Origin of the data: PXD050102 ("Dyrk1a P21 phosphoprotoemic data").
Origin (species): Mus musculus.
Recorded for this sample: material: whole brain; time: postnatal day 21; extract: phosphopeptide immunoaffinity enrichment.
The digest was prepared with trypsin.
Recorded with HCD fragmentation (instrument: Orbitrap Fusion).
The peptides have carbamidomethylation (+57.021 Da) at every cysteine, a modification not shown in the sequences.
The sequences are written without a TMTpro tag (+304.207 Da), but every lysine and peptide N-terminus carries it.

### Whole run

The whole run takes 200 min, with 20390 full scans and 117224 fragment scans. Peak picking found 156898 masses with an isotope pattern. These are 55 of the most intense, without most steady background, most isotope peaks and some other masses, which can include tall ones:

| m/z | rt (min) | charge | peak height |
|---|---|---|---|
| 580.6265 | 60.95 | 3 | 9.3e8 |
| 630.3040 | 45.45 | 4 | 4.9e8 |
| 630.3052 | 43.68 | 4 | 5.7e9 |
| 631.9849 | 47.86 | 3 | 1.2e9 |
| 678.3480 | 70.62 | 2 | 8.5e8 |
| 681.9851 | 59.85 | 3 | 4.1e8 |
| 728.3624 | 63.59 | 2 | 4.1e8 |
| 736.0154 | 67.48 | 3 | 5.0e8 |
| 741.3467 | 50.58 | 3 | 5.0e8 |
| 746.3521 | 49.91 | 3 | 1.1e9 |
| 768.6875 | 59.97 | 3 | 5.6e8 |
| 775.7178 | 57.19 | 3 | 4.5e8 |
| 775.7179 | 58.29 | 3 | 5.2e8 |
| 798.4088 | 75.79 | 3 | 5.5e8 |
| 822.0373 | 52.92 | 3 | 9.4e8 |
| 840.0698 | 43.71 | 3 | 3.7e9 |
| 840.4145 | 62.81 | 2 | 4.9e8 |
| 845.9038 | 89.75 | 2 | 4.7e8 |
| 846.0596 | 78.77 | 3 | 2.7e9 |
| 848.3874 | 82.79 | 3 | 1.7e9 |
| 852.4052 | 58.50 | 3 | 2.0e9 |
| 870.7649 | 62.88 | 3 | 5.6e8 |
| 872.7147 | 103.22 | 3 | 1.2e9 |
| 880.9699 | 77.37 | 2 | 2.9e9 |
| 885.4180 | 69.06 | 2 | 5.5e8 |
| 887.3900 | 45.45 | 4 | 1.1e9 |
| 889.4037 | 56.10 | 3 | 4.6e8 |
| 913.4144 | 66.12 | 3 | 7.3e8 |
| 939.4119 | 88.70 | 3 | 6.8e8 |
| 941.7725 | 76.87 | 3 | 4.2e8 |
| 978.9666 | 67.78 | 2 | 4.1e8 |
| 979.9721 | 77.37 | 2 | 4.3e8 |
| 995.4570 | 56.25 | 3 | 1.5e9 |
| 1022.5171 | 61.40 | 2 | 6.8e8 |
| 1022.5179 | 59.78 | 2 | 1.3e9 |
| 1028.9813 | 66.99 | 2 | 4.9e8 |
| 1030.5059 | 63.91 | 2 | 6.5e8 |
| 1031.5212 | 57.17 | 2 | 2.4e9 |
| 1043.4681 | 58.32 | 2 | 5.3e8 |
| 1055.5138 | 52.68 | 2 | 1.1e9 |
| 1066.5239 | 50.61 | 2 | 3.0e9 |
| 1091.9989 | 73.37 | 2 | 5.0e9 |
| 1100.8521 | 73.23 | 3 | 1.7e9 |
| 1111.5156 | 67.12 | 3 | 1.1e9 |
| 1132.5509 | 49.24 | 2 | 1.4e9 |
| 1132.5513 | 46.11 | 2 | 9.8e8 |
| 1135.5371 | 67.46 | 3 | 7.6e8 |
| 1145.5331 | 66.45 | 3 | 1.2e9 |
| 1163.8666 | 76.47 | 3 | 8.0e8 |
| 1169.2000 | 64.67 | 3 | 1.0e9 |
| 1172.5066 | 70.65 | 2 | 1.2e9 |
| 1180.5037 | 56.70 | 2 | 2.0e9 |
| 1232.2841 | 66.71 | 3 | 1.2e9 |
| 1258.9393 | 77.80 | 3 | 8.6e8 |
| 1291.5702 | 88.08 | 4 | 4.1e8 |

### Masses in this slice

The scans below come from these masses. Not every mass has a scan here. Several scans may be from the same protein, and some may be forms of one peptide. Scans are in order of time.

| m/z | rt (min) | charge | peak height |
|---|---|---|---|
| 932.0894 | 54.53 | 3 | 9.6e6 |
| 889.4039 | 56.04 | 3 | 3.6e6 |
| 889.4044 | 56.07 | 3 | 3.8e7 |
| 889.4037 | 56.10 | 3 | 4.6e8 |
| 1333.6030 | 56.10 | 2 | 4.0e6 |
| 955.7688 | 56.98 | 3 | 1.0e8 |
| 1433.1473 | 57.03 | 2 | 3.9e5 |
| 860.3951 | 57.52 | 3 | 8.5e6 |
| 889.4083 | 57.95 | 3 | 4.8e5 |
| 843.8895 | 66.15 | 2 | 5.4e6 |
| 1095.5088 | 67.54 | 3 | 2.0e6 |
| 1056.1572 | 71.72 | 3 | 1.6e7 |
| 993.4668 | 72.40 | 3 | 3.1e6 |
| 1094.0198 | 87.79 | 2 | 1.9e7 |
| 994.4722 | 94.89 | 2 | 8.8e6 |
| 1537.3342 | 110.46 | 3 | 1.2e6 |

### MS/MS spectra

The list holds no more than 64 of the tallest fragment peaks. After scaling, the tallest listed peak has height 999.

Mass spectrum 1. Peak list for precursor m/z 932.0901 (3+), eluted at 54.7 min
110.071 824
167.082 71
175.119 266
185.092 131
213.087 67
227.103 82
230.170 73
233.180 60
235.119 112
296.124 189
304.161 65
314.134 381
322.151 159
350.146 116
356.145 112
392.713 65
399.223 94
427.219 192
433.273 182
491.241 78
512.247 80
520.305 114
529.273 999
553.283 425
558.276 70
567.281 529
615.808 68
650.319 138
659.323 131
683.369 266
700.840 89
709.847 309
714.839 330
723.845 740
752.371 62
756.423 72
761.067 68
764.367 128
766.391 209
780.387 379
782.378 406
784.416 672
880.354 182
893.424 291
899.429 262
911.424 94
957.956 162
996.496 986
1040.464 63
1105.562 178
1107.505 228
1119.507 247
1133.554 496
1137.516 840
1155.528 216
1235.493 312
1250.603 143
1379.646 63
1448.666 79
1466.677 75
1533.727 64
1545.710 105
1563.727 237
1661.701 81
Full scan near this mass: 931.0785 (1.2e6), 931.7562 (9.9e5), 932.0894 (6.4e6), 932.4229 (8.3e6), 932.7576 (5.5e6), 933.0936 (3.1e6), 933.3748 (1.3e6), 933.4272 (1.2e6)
Candidates:
* QSYTPDHPSELPEEPSS(+79.97)PQER - very likely
* QSYTPDHPSELPEEPS(+79.97)SPQER - long shot
The site of the modification is ambiguous.
Source protein: Microtubule-associated protein 2 (Map2, P20357)
Matched peaks (best match):
110.071 824 imm(H)
167.082 71 int. PS-H2O
175.119 266 y(1)
185.092 131 int. PS
213.087 67 int. PD
227.103 82 int. PE
230.170 73 n/a
233.180 60 n/a
235.119 112 int. HP
296.124 189 int. TPD-H2O
304.161 65 y(2)
314.134 381 int. TPD
322.151 159 int. HPS
350.146 116 int. PDH
356.145 112 int. PEE
392.713 65 n/a
399.223 94 n/a
427.219 192 int. PSEL
433.273 182 b(1)
491.241 78 n/a
512.247 80 y(4)-NH3
520.305 114 b(2)
529.273 999 y(4)
553.283 425 n/a
558.276 70 b(7)-H2O²⁺
567.281 529 b(7)²⁺
615.808 68 b(8)²⁺
650.319 138 b(9)-H2O²⁺
659.323 131 b(9)²⁺
683.369 266 b(3)
700.840 89 n/a
709.847 309 n/a
714.839 330 b(10)-H2O²⁺
723.845 740 b(10)²⁺
752.371 62 n/a
756.423 72 a(4)
761.067 68 n/a
764.367 128 n/a
766.391 209 n/a
780.387 379 b(11)²⁺
782.378 406 y(7)-H3PO4
784.416 672 b(4)
880.354 182 y(7)
893.424 291 n/a
899.429 262 prec-H3PO4³⁺
911.424 94 y(8)-H3PO4
957.956 162 b(14)²⁺
996.496 986 b(6)
1040.464 63 y(9)-H3PO4
1105.562 178 a(7)
1107.505 228 n/a
1119.507 247 n/a
1133.554 496 b(7)
1137.516 840 y(10)-H3PO4
1155.528 216 n/a
1235.493 312 y(10)
1250.603 143 y(11)-H3PO4
1379.646 63 y(12)-H3PO4
1448.666 79 n/a
1466.677 75 y(13)-H3PO4
1533.727 64 n/a
1545.710 105 n/a
1563.727 237 y(14)-H3PO4
1661.701 81 y(14)

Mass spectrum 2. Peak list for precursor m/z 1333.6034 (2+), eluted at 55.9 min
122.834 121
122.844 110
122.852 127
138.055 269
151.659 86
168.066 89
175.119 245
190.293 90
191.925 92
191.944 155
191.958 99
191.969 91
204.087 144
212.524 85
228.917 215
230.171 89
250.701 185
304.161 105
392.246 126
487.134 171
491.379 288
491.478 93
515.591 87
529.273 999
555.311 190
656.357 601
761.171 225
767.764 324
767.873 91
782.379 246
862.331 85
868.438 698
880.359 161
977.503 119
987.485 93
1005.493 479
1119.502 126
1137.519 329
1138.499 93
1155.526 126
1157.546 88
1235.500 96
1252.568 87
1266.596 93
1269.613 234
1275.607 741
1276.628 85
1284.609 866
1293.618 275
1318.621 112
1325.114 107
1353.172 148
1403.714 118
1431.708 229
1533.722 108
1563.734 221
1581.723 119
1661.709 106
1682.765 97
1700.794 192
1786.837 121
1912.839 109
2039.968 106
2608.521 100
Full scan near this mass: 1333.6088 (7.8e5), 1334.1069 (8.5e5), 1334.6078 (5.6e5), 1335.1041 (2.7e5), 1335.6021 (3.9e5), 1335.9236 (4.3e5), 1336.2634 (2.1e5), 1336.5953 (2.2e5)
Against scan 1, the neutral mass is about 128.06 Da lighter. The peaks in common include scan 1's y(1), y(2), y(4), y(7), y(10) and y(14). Moved by the same mass: scan 1's b(2) to 392.246 (b(1) here), b(3) to 555.311 (b(2) here), b(4) to 656.357 (b(3) here), b(6) to 868.438 (b(5) here), b(7) to 1005.493 (b(6) here).
Candidates:
* SYTPDHPSELPEEPSS(+79.97)PQER - very likely
Source protein: Microtubule-associated protein 2 (Map2, P20357)
Matched peaks:
122.834 121 n/a
122.844 110 n/a
122.852 127 n/a
138.055 269 n/a
151.659 86 n/a
168.066 89 n/a
175.119 245 y(1)
190.293 90 n/a
191.925 92 n/a
191.944 155 n/a
191.958 99 n/a
191.969 91 n/a
204.087 144 n/a
212.524 85 n/a
228.917 215 n/a
230.171 89 n/a
250.701 185 n/a
304.161 105 y(2)
392.246 126 b(1)
487.134 171 n/a
491.379 288 n/a
491.478 93 n/a
515.591 87 n/a
529.273 999 y(4)
555.311 190 b(2)
656.357 601 b(3)
761.171 225 n/a
767.764 324 n/a
767.873 91 n/a
782.379 246 y(7)-H3PO4
862.331 85 n/a
868.438 698 b(5)
880.359 161 y(7)
977.503 119 a(6)
987.485 93 b(6)-H2O
1005.493 479 b(6)
1119.502 126 n/a
1137.519 329 y(10)-H3PO4
1138.499 93 n/a
1155.526 126 n/a
1157.546 88 n/a
1235.500 96 y(10)
1252.568 87 n/a
1266.596 93 n/a
1269.613 234 n/a
1275.607 741 n/a
1276.628 85 n/a
1284.609 866 prec-H3PO4²⁺
1293.618 275 n/a
1318.621 112 b(9)
1325.114 107 n/a
1353.172 148 n/a
1403.714 118 a(10)
1431.708 229 b(10)
1533.722 108 n/a
1563.734 221 y(14)-H3PO4
1581.723 119 n/a
1661.709 106 y(14)
1682.765 97 n/a
1700.794 192 y(15)-H3PO4
1786.837 121 b(13)
1912.839 109 n/a
2039.968 106 b(16)-H3PO4
2608.521 100 n/a

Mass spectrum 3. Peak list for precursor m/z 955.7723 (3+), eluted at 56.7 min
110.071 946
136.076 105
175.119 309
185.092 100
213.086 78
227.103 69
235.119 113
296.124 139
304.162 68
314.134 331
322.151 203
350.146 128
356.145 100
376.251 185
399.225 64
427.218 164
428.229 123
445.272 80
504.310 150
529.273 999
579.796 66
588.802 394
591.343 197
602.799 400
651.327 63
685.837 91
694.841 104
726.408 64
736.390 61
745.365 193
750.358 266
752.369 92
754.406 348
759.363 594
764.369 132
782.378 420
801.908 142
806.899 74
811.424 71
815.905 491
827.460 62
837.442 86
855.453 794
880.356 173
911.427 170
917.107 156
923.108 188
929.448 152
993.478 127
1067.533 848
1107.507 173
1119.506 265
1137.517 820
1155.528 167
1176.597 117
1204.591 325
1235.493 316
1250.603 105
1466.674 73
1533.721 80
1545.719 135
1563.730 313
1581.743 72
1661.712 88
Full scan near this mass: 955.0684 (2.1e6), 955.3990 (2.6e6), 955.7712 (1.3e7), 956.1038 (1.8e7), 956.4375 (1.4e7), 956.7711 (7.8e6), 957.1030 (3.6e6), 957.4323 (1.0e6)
Against scan 1, the neutral mass is about 71.05 Da heavier. The peaks in common include that scan's y(1), y(2), y(4), y(7), y(10) and y(14). Shifted by that mass: that scan's b(1) to 504.310 (b(2) here), b(2) to 591.343 (b(3) here), b(3) to 754.406 (b(4) here), b(4) to 855.453 (b(5) here), b(6) to 1067.533 (b(7) here).
Candidates:
* AQSYTPDHPSELPEEPSS(+79.97)PQER - very likely
* AQSYTPDHPSELPEEPS(+79.97)SPQER - long shot
The site of the modification is ambiguous.
Source protein: Microtubule-associated protein 2 (Map2, P20357)
Matched peaks (best match):
110.071 946 imm(H)
136.076 105 imm(Y)
175.119 309 y(1)
185.092 100 int. PS
213.086 78 int. PD
227.103 69 int. PE
235.119 113 int. HP
296.124 139 int. TPD-H2O
304.162 68 y(2)
314.134 331 int. TPD
322.151 203 int. HPS
350.146 128 int. PDH
356.145 100 int. PEE
376.251 185 b(1)
399.225 64 n/a
427.218 164 int. PSEL
428.229 123 n/a
445.272 80 n/a
504.310 150 b(2)
529.273 999 y(4)
579.796 66 n/a
588.802 394 n/a
591.343 197 b(3)
602.799 400 b(8)²⁺
651.327 63 b(9)²⁺
685.837 91 b(10)-H2O²⁺
694.841 104 b(10)²⁺
726.408 64 a(4)
736.390 61 b(4)-H2O
745.365 193 n/a
750.358 266 b(11)-H2O²⁺
752.369 92 n/a
754.406 348 b(4)
759.363 594 b(11)²⁺
764.369 132 n/a
782.378 420 y(7)-H3PO4
801.908 142 n/a
806.899 74 b(12)-H2O²⁺
811.424 71 n/a
815.905 491 b(12)²⁺
827.460 62 a(5)
837.442 86 b(5)-H2O
855.453 794 b(5)
880.356 173 y(7)
911.427 170 y(8)-H3PO4
917.107 156 n/a
923.108 188 prec-H3PO4³⁺
929.448 152 n/a
993.478 127 b(15)²⁺
1067.533 848 b(7)
1107.507 173 n/a
1119.506 265 n/a
1137.517 820 y(10)-H3PO4
1155.528 167 n/a
1176.597 117 a(8)
1204.591 325 b(8)
1235.493 316 y(10)
1250.603 105 y(11)-H3PO4
1466.674 73 y(13)-H3PO4
1533.721 80 n/a
1545.719 135 n/a
1563.730 313 y(14)-H3PO4
1581.743 72 n/a
1661.712 88 y(14)

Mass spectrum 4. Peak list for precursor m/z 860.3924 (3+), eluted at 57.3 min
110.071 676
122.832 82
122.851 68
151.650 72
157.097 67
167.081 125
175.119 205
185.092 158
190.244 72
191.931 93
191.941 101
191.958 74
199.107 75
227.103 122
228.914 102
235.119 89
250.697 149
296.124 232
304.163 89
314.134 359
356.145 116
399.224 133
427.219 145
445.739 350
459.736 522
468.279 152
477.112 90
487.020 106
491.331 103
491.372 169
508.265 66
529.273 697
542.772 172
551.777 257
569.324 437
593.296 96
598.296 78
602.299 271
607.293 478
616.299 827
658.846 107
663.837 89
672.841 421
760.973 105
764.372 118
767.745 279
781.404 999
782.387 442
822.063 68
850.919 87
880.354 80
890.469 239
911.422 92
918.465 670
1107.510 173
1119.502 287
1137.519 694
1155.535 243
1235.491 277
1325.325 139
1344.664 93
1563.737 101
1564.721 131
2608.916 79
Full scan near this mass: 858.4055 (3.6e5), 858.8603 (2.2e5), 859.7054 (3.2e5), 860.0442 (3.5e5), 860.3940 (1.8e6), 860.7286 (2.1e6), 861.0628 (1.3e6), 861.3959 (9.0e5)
Against scan 2, the neutral mass is about 87.04 Da lighter. Shared peaks include scan 2's y(1), y(2), y(4), y(7) and y(10). Shifted by that mass: scan 2's b(2) to 468.279 (b(1) here), b(3) to 569.324 (b(2) here), b(5) to 781.404 (b(4) here), b(6) to 918.465 (b(5) here), b(10) to 1344.664 (b(9) here).
Candidates:
* YTPDHPSELPEEPSS(+79.97)PQER - near certain
Source protein: Microtubule-associated protein 2 (Map2, P20357)
Matched peaks:
110.071 676 imm(H)
122.832 82 n/a
122.851 68 n/a
151.650 72 n/a
157.097 67 int. PS-CO
167.081 125 int. PS-H2O
175.119 205 y(1)
185.092 158 int. PS
190.244 72 n/a
191.931 93 n/a
191.941 101 n/a
191.958 74 n/a
199.107 75 int. TP
227.103 122 int. PE
228.914 102 n/a
235.119 89 int. HP
250.697 149 n/a
296.124 232 int. TPD-H2O
304.163 89 y(2)
314.134 359 int. TPD
356.145 116 int. PEE
399.224 133 n/a
427.219 145 int. PSEL
445.739 350 n/a
459.736 522 b(5)²⁺
468.279 152 b(1)
477.112 90 n/a
487.020 106 n/a
491.331 103 n/a
491.372 169 n/a
508.265 66 b(6)²⁺
529.273 697 y(4)
542.772 172 b(7)-H2O²⁺
551.777 257 b(7)²⁺
569.324 437 b(2)
593.296 96 n/a
598.296 78 y(5)-H3PO4
602.299 271 n/a
607.293 478 b(8)-H2O²⁺
616.299 827 b(8)²⁺
658.846 107 n/a
663.837 89 b(9)-H2O²⁺
672.841 421 b(9)²⁺
760.973 105 n/a
764.372 118 n/a
767.745 279 n/a
781.404 999 b(4)
782.387 442 y(7)-H3PO4
822.063 68 n/a
850.919 87 n/a
880.354 80 y(7)
890.469 239 a(5)
911.422 92 y(8)-H3PO4
918.465 670 b(5)
1107.510 173 n/a
1119.502 287 n/a
1137.519 694 y(10)-H3PO4
1155.535 243 n/a
1235.491 277 y(10)
1325.325 139 n/a
1344.664 93 b(9)
1563.737 101 y(14)-H3PO4
1564.721 131 n/a
2608.916 79 n/a

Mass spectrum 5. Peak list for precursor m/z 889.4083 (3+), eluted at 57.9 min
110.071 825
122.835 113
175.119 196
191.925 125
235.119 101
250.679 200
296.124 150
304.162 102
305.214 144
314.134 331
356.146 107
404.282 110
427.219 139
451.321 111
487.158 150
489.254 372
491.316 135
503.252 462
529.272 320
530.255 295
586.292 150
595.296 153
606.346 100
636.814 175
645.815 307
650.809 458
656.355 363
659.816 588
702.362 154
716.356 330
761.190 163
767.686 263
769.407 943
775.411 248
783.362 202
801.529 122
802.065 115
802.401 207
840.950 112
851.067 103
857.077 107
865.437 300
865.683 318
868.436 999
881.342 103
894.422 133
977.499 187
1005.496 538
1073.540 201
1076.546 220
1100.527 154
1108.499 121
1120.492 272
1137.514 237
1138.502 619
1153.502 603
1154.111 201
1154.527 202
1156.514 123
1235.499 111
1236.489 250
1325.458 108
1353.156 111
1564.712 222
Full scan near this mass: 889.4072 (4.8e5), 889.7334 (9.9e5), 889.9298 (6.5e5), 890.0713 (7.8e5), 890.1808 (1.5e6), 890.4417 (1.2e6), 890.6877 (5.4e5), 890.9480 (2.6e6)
Same neutral mass as scan 2, at another charge, but 2 min later. Recurring here: that scan's b(3), b(5), b(6), y(1), y(2), y(4) and y(10).
Candidates:
* SYTPDHPSELPEEPSS(+79.97)PQER - toss-up
* SYTPDHPSELPEEPS(+79.97)SPQER - long shot
The site of the modification is ambiguous.
Source protein: Microtubule-associated protein 2 (Map2, P20357)
Matched peaks (best match):
110.071 825 imm(H)
122.835 113 n/a
175.119 196 y(1)
191.925 125 n/a
235.119 101 n/a
250.679 200 n/a
296.124 150 int. TPD-H2O
304.162 102 y(2)
305.214 144 cleaved tag
314.134 331 int. TPD
356.146 107 int. PEE
404.282 110 n/a
427.219 139 int. PSEL
451.321 111 n/a
487.158 150 n/a
489.254 372 n/a
491.316 135 n/a
503.252 462 b(6)²⁺
529.272 320 y(4)
530.255 295 n/a
586.292 150 b(8)-H2O²⁺
595.296 153 b(8)²⁺
606.346 100 n/a
636.814 175 n/a
645.815 307 n/a
650.809 458 b(9)-H2O²⁺
656.355 363 b(3)
659.816 588 b(9)²⁺
702.362 154 n/a
716.356 330 b(10)²⁺
761.190 163 n/a
767.686 263 n/a
769.407 943 n/a
775.411 248 n/a
783.362 202 n/a
801.529 122 n/a
802.065 115 n/a
802.401 207 n/a
840.950 112 n/a
851.067 103 n/a
857.077 107 n/a
865.437 300 n/a
865.683 318 n/a
868.436 999 b(5)
881.342 103 n/a
894.422 133 n/a
977.499 187 a(6)
1005.496 538 b(6)
1073.540 201 n/a
1076.546 220 n/a
1100.527 154 n/a
1108.499 121 n/a
1120.492 272 n/a
1137.514 237 y(10)-H3PO4
1138.502 619 n/a
1153.502 603 n/a
1154.111 201 n/a
1154.527 202 n/a
1156.514 123 n/a
1235.499 111 y(10)
1236.489 250 n/a
1325.458 108 n/a
1353.156 111 n/a
1564.712 222 n/a

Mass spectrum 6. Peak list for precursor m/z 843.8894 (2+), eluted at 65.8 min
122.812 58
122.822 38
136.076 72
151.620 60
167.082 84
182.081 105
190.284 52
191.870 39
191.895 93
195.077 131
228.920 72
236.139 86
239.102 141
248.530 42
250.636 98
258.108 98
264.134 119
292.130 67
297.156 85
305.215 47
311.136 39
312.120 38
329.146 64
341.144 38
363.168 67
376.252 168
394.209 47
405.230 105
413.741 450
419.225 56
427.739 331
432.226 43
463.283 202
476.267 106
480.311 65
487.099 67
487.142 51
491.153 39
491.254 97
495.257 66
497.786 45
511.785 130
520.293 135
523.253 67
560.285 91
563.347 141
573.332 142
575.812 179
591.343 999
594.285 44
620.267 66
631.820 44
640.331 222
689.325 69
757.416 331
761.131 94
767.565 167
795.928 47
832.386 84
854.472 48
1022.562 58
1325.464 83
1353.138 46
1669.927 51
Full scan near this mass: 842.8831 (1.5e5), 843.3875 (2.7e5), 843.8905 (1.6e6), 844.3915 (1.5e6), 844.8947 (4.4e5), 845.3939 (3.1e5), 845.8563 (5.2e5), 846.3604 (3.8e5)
Candidates:
* ASQPS(+79.97)PPAQEAGY - near certain
Source protein: Microtubule-associated protein 2 (Map2, P20357)
Matched peaks:
122.812 58 n/a
122.822 38 n/a
136.076 72 imm(Y)
151.620 60 n/a
167.082 84 n/a
182.081 105 y(1)
190.284 52 n/a
191.870 39 n/a
191.895 93 n/a
195.077 131 n/a
228.920 72 n/a
236.139 86 n/a
239.102 141 y(2)
248.530 42 n/a
250.636 98 n/a
258.108 98 int. EAG
264.134 119 n/a
292.130 67 y(3)-H2O
297.156 85 int. PAQ
305.215 47 cleaved tag
311.136 39 int. AQE-H2O
312.120 38 n/a
329.146 64 int. AQE
341.144 38 n/a
363.168 67 n/a
376.252 168 b(1)
394.209 47 int. PPAQ
405.230 105 n/a
413.741 450 n/a
419.225 56 n/a
427.739 331 n/a
432.226 43 n/a
463.283 202 b(2)
476.267 106 n/a
480.311 65 n/a
487.099 67 n/a
487.142 51 n/a
491.153 39 n/a
491.254 97 n/a
495.257 66 n/a
497.786 45 n/a
511.785 130 n/a
520.293 135 n/a
523.253 67 int. PPAQE
560.285 91 n/a
563.347 141 a(3)
573.332 142 b(3)-H2O
575.812 179 n/a
591.343 999 b(3)
594.285 44 int. PPAQEA
620.267 66 y(6)-H2O
631.820 44 n/a
640.331 222 n/a
689.325 69 n/a
757.416 331 b(5)-H3PO4
761.131 94 n/a
767.565 167 n/a
795.928 47 n/a
832.386 84 y(8)
854.472 48 b(6)-H3PO4
1022.562 58 b(8)-H3PO4
1325.464 83 n/a
1353.138 46 n/a
1669.927 51 n/a

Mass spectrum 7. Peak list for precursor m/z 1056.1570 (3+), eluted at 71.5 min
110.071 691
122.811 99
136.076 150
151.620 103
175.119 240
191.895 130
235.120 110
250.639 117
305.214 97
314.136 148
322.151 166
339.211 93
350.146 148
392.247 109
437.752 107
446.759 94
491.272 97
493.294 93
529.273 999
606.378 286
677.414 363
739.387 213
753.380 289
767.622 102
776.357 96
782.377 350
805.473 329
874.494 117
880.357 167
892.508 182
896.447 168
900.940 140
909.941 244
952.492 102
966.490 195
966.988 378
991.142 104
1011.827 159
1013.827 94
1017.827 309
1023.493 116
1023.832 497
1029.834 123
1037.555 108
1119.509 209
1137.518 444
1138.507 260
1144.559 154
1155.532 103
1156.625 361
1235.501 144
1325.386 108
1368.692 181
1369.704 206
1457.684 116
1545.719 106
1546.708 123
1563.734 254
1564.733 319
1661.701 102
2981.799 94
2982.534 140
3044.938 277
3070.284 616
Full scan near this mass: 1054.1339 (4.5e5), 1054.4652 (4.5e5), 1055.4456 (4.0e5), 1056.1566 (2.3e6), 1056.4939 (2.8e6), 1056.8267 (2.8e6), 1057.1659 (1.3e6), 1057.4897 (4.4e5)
Relative to scan 3, this peptide measures about 301.15 Da heavier. Recurring here: that scan's y(1), y(4), y(7), y(10) and y(14). Shifted by that mass: that scan's b(1) to 677.414 (b(4) here), b(2) to 805.473 (b(5) here), b(3) to 892.508 (b(6) here), b(5) to 1156.625 (b(8) here), b(7) to 1368.692 (b(10) here).
Candidates:
* STLAQSYTPDHPSELPEEPSS(+79.97)PQER - very likely
* STLAQSYTPDHPSELPEEPS(+79.97)SPQER - long shot
The site of the modification is ambiguous.
Source protein: Microtubule-associated protein 2 (Map2, P20357)
Matched peaks (best match):
110.071 691 imm(H)
122.811 99 n/a
136.076 150 imm(Y)
151.620 103 n/a
175.119 240 y(1)
191.895 130 n/a
235.120 110 int. HP
250.639 117 n/a
305.214 97 cleaved tag
314.136 148 int. TPD
322.151 166 int. HPS
339.211 93 n/a
350.146 148 int. PDH
392.247 109 b(1)
437.752 107 n/a
446.759 94 n/a
491.272 97 n/a
493.294 93 b(2)
529.273 999 y(4)
606.378 286 b(3)
677.414 363 b(4)
739.387 213 n/a
753.380 289 b(11)²⁺
767.622 102 n/a
776.357 96 n/a
782.377 350 y(7)-H3PO4
805.473 329 b(5)
874.494 117 b(6)-H2O
880.357 167 y(7)
892.508 182 b(6)
896.447 168 n/a
900.940 140 b(14)-H2O²⁺
909.941 244 b(14)²⁺
952.492 102 n/a
966.490 195 b(15)²⁺
966.988 378 b(15)²⁺ 13C
991.142 104 n/a
1011.827 159 n/a
1013.827 94 n/a
1017.827 309 n/a
1023.493 116 prec-H3PO4³⁺
1023.832 497 n/a
1029.834 123 n/a
1037.555 108 b(7)-H2O
1119.509 209 n/a
1137.518 444 y(10)-H3PO4
1138.507 260 n/a
1144.559 154 n/a
1155.532 103 n/a
1156.625 361 b(8)
1235.501 144 y(10)
1325.386 108 n/a
1368.692 181 b(10)
1369.704 206 b(10) 13C
1457.684 116 n/a
1545.719 106 n/a
1546.708 123 n/a
1563.734 254 y(14)-H3PO4
1564.733 319 y(14)-H3PO4 13C
1661.701 102 y(14)
2981.799 94 n/a
2982.534 140 n/a
3044.938 277 n/a
3070.284 616 n/a

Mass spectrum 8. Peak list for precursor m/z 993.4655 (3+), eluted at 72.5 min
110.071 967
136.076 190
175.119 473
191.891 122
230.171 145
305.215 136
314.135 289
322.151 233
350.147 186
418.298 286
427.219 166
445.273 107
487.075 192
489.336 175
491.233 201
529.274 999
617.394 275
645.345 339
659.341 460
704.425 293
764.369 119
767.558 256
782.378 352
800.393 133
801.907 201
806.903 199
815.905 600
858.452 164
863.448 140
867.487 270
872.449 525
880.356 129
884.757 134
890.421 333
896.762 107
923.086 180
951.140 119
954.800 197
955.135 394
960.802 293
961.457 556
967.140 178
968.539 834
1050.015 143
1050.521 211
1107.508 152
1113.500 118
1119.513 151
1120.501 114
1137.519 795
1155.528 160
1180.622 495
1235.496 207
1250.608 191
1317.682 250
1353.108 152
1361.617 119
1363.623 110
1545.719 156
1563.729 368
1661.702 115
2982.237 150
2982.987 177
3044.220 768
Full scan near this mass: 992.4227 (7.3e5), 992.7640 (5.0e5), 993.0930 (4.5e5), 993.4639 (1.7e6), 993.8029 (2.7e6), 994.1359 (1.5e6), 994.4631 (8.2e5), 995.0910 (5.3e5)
Compared with scan 3, the neutral mass is about 113.08 Da heavier. Shared peaks include that scan's y(1), y(4), y(7), y(10) and y(14). Moved by the same mass: scan 3's b(1) to 489.336 (b(2) here), b(2) to 617.394 (b(3) here), b(3) to 704.425 (b(4) here), b(4) to 867.487 (b(5) here), b(5) to 968.539 (b(6) here).
Candidates:
* LAQSYTPDHPSELPEEPSS(+79.97)PQER - very likely
* LAQSYTPDHPSELPEEPS(+79.97)SPQER - long shot
The site of the modification is ambiguous.
Source protein: Microtubule-associated protein 2 (Map2, P20357)
Matched peaks (best match):
110.071 967 imm(H)
136.076 190 imm(Y)
175.119 473 y(1)
191.891 122 n/a
230.171 145 n/a
305.215 136 cleaved tag
314.135 289 int. TPD
322.151 233 int. HPS
350.147 186 int. PDH
418.298 286 b(1)
427.219 166 int. PSEL
445.273 107 n/a
487.075 192 n/a
489.336 175 b(2)
491.233 201 n/a
529.274 999 y(4)
617.394 275 b(3)
645.345 339 n/a
659.341 460 b(9)²⁺
704.425 293 b(4)
764.369 119 n/a
767.558 256 n/a
782.378 352 y(7)-H3PO4
800.393 133 n/a
801.907 201 n/a
806.903 199 b(12)-H2O²⁺
815.905 600 b(12)²⁺
858.452 164 n/a
863.448 140 b(13)-H2O²⁺
867.487 270 b(5)
872.449 525 b(13)²⁺
880.356 129 y(7)
884.757 134 n/a
890.421 333 n/a
896.762 107 n/a
923.086 180 n/a
951.140 119 n/a
954.800 197 n/a
955.135 394 n/a
960.802 293 prec-H3PO4³⁺
961.457 556 n/a
967.140 178 n/a
968.539 834 b(6)
1050.015 143 b(16)²⁺
1050.521 211 b(16)²⁺ 13C
1107.508 152 n/a
1113.500 118 n/a
1119.513 151 n/a
1120.501 114 n/a
1137.519 795 y(10)-H3PO4
1155.528 160 n/a
1180.622 495 b(8)
1235.496 207 y(10)
1250.608 191 y(11)-H3PO4
1317.682 250 b(9)
1353.108 152 n/a
1361.617 119 n/a
1363.623 110 n/a
1545.719 156 n/a
1563.729 368 y(14)-H3PO4
1661.702 115 y(14)
2982.237 150 n/a
2982.987 177 n/a
3044.220 768 n/a

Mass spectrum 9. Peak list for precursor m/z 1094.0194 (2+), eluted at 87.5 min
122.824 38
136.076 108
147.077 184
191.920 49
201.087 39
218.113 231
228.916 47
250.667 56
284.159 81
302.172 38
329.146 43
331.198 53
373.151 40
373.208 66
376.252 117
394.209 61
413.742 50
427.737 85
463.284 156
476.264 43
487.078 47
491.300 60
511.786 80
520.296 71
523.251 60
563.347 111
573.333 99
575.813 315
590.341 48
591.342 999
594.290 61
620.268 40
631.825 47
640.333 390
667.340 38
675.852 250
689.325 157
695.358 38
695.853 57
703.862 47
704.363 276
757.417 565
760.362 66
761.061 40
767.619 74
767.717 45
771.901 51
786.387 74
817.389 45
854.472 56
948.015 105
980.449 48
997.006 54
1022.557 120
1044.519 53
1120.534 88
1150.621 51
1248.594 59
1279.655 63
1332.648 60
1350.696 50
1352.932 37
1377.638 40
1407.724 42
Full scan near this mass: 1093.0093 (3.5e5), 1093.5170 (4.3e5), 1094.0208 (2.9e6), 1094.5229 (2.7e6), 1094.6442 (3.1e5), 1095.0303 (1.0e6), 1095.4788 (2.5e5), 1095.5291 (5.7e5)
Against scan 6, this peptide measures about 500.26 Da heavier. The peaks in common include scan 6's b(1), b(2) and b(3). Moved by the same mass: scan 6's y(8) to 1332.648 (y(13) here).
Candidates:
* ASQPS(+79.97)PPAQEAGYSTLAQ - near certain
Source protein: Microtubule-associated protein 2 (Map2, P20357)
Matched peaks:
122.824 38 n/a
136.076 108 imm(Y)
147.077 184 y(1)
191.920 49 n/a
201.087 39 y(2)-NH3
218.113 231 y(2)
228.916 47 n/a
250.667 56 n/a
284.159 81 int. STL-H2O
302.172 38 int. STL
329.146 43 int. AQE
331.198 53 y(3)
373.151 40 n/a
373.208 66 int. STLA
376.252 117 b(1)
394.209 61 int. PPAQ
413.742 50 n/a
427.737 85 n/a
463.284 156 b(2)
476.264 43 n/a
487.078 47 n/a
491.300 60 n/a
511.786 80 n/a
520.296 71 n/a
523.251 60 int. PPAQE
563.347 111 a(3)
573.333 99 b(3)-H2O
575.813 315 n/a
590.341 48 n/a
591.342 999 b(3)
594.290 61 int. PPAQEA
620.268 40 n/a
631.825 47 n/a
640.333 390 n/a
667.340 38 n/a
675.852 250 n/a
689.325 157 n/a
695.358 38 n/a
695.853 57 n/a
703.862 47 n/a
704.363 276 n/a
757.417 565 b(5)-H3PO4
760.362 66 n/a
761.061 40 n/a
767.619 74 n/a
767.717 45 n/a
771.901 51 n/a
786.387 74 n/a
817.389 45 n/a
854.472 56 b(6)-H3PO4
948.015 105 n/a
980.449 48 n/a
997.006 54 n/a
1022.557 120 b(8)-H3PO4
1044.519 53 n/a
1120.534 88 b(8)
1150.621 51 b(9)-H3PO4
1248.594 59 b(9)
1279.655 63 b(10)-H3PO4
1332.648 60 y(13)
1350.696 50 b(11)-H3PO4
1352.932 37 n/a
1377.638 40 b(10)
1407.724 42 b(12)-H3PO4

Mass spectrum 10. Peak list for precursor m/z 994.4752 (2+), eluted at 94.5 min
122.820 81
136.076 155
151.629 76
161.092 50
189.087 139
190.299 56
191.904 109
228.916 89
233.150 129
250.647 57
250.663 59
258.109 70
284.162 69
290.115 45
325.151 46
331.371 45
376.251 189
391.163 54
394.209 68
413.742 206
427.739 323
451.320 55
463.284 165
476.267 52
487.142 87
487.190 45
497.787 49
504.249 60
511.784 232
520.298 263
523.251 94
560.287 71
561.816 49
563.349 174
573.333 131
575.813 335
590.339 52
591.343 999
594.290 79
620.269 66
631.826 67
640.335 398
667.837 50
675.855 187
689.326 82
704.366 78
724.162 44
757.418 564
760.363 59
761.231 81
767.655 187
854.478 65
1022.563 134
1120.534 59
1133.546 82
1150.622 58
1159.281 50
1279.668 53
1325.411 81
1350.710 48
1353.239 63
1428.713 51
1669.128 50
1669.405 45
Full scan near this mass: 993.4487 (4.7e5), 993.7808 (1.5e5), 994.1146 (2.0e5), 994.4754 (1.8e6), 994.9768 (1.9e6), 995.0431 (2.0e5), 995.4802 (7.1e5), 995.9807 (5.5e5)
Compared with scan 9, the neutral mass is about 199.09 Da lighter. Recurring here: scan 9's b(1), b(2), b(3) and b(8). Shifted by that mass: that scan's y(13) to 1133.546 (y(11) here).
Candidates:
* ASQPS(+79.97)PPAQEAGYSTL - near certain
Source protein: Microtubule-associated protein 2 (Map2, P20357)
Matched peaks:
122.820 81 n/a
136.076 155 imm(Y)
151.629 76 n/a
161.092 50 n/a
189.087 139 n/a
190.299 56 n/a
191.904 109 n/a
228.916 89 n/a
233.150 129 y(2)
250.647 57 n/a
250.663 59 n/a
258.109 70 int. EAG
284.162 69 n/a
290.115 45 n/a
325.151 46 n/a
331.371 45 n/a
376.251 189 b(1)
391.163 54 n/a
394.209 68 int. PPAQ
413.742 206 n/a
427.739 323 n/a
451.320 55 n/a
463.284 165 b(2)
476.267 52 n/a
487.142 87 n/a
487.190 45 n/a
497.787 49 n/a
504.249 60 n/a
511.784 232 n/a
520.298 263 n/a
523.251 94 int. PPAQE
560.287 71 n/a
561.816 49 n/a
563.349 174 a(3)
573.333 131 b(3)-H2O
575.813 335 n/a
590.339 52 n/a
591.343 999 b(3)
594.290 79 int. PPAQEA
620.269 66 n/a
631.826 67 n/a
640.335 398 n/a
667.837 50 n/a
675.855 187 n/a
689.326 82 n/a
704.366 78 n/a
724.162 44 n/a
757.418 564 b(5)-H3PO4
760.363 59 n/a
761.231 81 n/a
767.655 187 n/a
854.478 65 b(6)-H3PO4
1022.563 134 b(8)-H3PO4
1120.534 59 b(8)
1133.546 82 y(11)
1150.622 58 b(9)-H3PO4
1159.281 50 n/a
1279.668 53 b(10)-H3PO4
1325.411 81 n/a
1350.710 48 b(11)-H3PO4
1353.239 63 n/a
1428.713 51 n/a
1669.128 50 n/a
1669.405 45 n/a

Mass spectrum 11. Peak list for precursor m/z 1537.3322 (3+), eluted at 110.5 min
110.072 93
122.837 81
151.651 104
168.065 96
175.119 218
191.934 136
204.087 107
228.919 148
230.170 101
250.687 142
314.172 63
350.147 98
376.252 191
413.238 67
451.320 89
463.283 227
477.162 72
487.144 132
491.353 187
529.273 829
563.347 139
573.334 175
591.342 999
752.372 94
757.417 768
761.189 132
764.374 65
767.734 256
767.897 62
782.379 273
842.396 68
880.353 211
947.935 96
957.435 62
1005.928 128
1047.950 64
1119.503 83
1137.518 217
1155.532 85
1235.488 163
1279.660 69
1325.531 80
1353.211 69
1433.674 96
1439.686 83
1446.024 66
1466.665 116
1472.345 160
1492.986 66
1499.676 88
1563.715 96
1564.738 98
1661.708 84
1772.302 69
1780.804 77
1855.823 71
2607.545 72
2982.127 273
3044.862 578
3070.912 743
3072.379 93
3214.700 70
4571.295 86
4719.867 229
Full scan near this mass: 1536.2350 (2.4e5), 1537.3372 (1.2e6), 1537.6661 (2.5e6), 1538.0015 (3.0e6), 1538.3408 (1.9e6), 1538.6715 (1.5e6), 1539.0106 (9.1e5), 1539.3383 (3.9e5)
Relative to scan 7, the neutral mass is about 1443.53 Da heavier. Shared peaks include that scan's y(1), y(4), y(7), y(10) and y(14).
Candidates:
* ASQPS(+79.97)PPAQEAGYS(+79.97)TLAQSYTPDHPSELPEEPSS(+79.97)PQER - toss-up
* ASQPS(+79.97)PPAQEAGYSTLAQSYT(+79.97)PDHPSELPEEPS(+79.97)SPQER - long shot
* ASQPS(+79.97)PPAQEAGYS(+79.97)TLAQSYTPDHPSELPEEPS(+79.97)SPQER - long shot
* ASQPS(+79.97)PPAQEAGYSTLAQS(+79.97)YTPDHPSELPEEPS(+79.97)SPQER - long shot
The site of the modification is ambiguous.
Source protein: Microtubule-associated protein 2 (Map2, P20357)
Matched peaks (best match):
110.072 93 imm(H)
122.837 81 n/a
151.651 104 n/a
168.065 96 n/a
175.119 218 y(1)
191.934 136 n/a
204.087 107 n/a
228.919 148 n/a
230.170 101 n/a
250.687 142 n/a
314.172 63 n/a
350.147 98 int. PDH
376.252 191 b(1)
413.238 67 n/a
451.320 89 n/a
463.283 227 b(2)
477.162 72 n/a
487.144 132 n/a
491.353 187 n/a
529.273 829 y(4)
563.347 139 a(3)
573.334 175 b(3)-H2O
591.342 999 b(3)
752.372 94 n/a
757.417 768 b(5)-H3PO4
761.189 132 n/a
764.374 65 n/a
767.734 256 n/a
767.897 62 n/a
782.379 273 y(7)-H3PO4
842.396 68 n/a
880.353 211 y(7)
947.935 96 n/a
957.435 62 n/a
1005.928 128 y(17)²⁺
1047.950 64 n/a
1119.503 83 n/a
1137.518 217 y(10)-H3PO4
1155.532 85 n/a
1235.488 163 y(10)
1279.660 69 b(10)-H3PO4
1325.531 80 n/a
1353.211 69 n/a
1433.674 96 n/a
1439.686 83 n/a
1446.024 66 n/a
1466.665 116 y(13)-H3PO4
1472.345 160 n/a
1492.986 66 n/a
1499.676 88 n/a
1563.715 96 y(14)-H3PO4
1564.738 98 n/a
1661.708 84 y(14)
1772.302 69 n/a
1780.804 77 n/a
1855.823 71 n/a
2607.545 72 n/a
2982.127 273 n/a
3044.862 578 n/a
3070.912 743 n/a
3072.379 93 n/a
3214.700 70 n/a
4571.295 86 n/a
4719.867 229 n/a

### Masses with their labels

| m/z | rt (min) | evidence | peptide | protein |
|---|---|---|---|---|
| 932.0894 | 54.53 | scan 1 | QSYTPDHPSELPEEPSS(+79.97)PQER (site uncertain) | Map2 |
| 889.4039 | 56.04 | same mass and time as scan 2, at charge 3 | SYTPDHPSELPEEPSS(+79.97)PQER | Map2 |
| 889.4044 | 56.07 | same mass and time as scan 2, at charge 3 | SYTPDHPSELPEEPSS(+79.97)PQER | Map2 |
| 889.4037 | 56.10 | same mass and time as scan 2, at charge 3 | SYTPDHPSELPEEPSS(+79.97)PQER | Map2 |
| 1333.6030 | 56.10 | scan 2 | SYTPDHPSELPEEPSS(+79.97)PQER | Map2 |
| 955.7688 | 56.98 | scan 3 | AQSYTPDHPSELPEEPSS(+79.97)PQER (site uncertain) | Map2 |
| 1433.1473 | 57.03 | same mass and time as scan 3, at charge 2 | AQSYTPDHPSELPEEPSS(+79.97)PQER (site uncertain) | Map2 |
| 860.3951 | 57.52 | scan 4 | YTPDHPSELPEEPSS(+79.97)PQER | Map2 |
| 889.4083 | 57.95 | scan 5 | SYTPDHPSELPEEPSS(+79.97)PQER (site uncertain) | Map2 |
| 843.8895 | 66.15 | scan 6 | ASQPS(+79.97)PPAQEAGY | Map2 |
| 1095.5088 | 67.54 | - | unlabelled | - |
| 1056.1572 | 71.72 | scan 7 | STLAQSYTPDHPSELPEEPSS(+79.97)PQER (site uncertain) | Map2 |
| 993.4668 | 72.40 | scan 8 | LAQSYTPDHPSELPEEPSS(+79.97)PQER (site uncertain) | Map2 |
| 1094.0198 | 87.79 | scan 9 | ASQPS(+79.97)PPAQEAGYSTLAQ | Map2 |
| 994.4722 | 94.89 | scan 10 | ASQPS(+79.97)PPAQEAGYSTL | Map2 |
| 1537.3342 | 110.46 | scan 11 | ASQPS(+79.97)PPAQEAGYS(+79.97)TLAQSYTPDHPSELPEEPSS(+79.97)PQER (site uncertain) | Map2 |

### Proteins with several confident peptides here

- Scans 1, 2, 3, 4, 5, 6, 7, 8, 9, 10 and 11: 10 peptides of Microtubule-associated protein 2 (Map2, P20357). These scans cover residues 622-659 of its 1828 residues.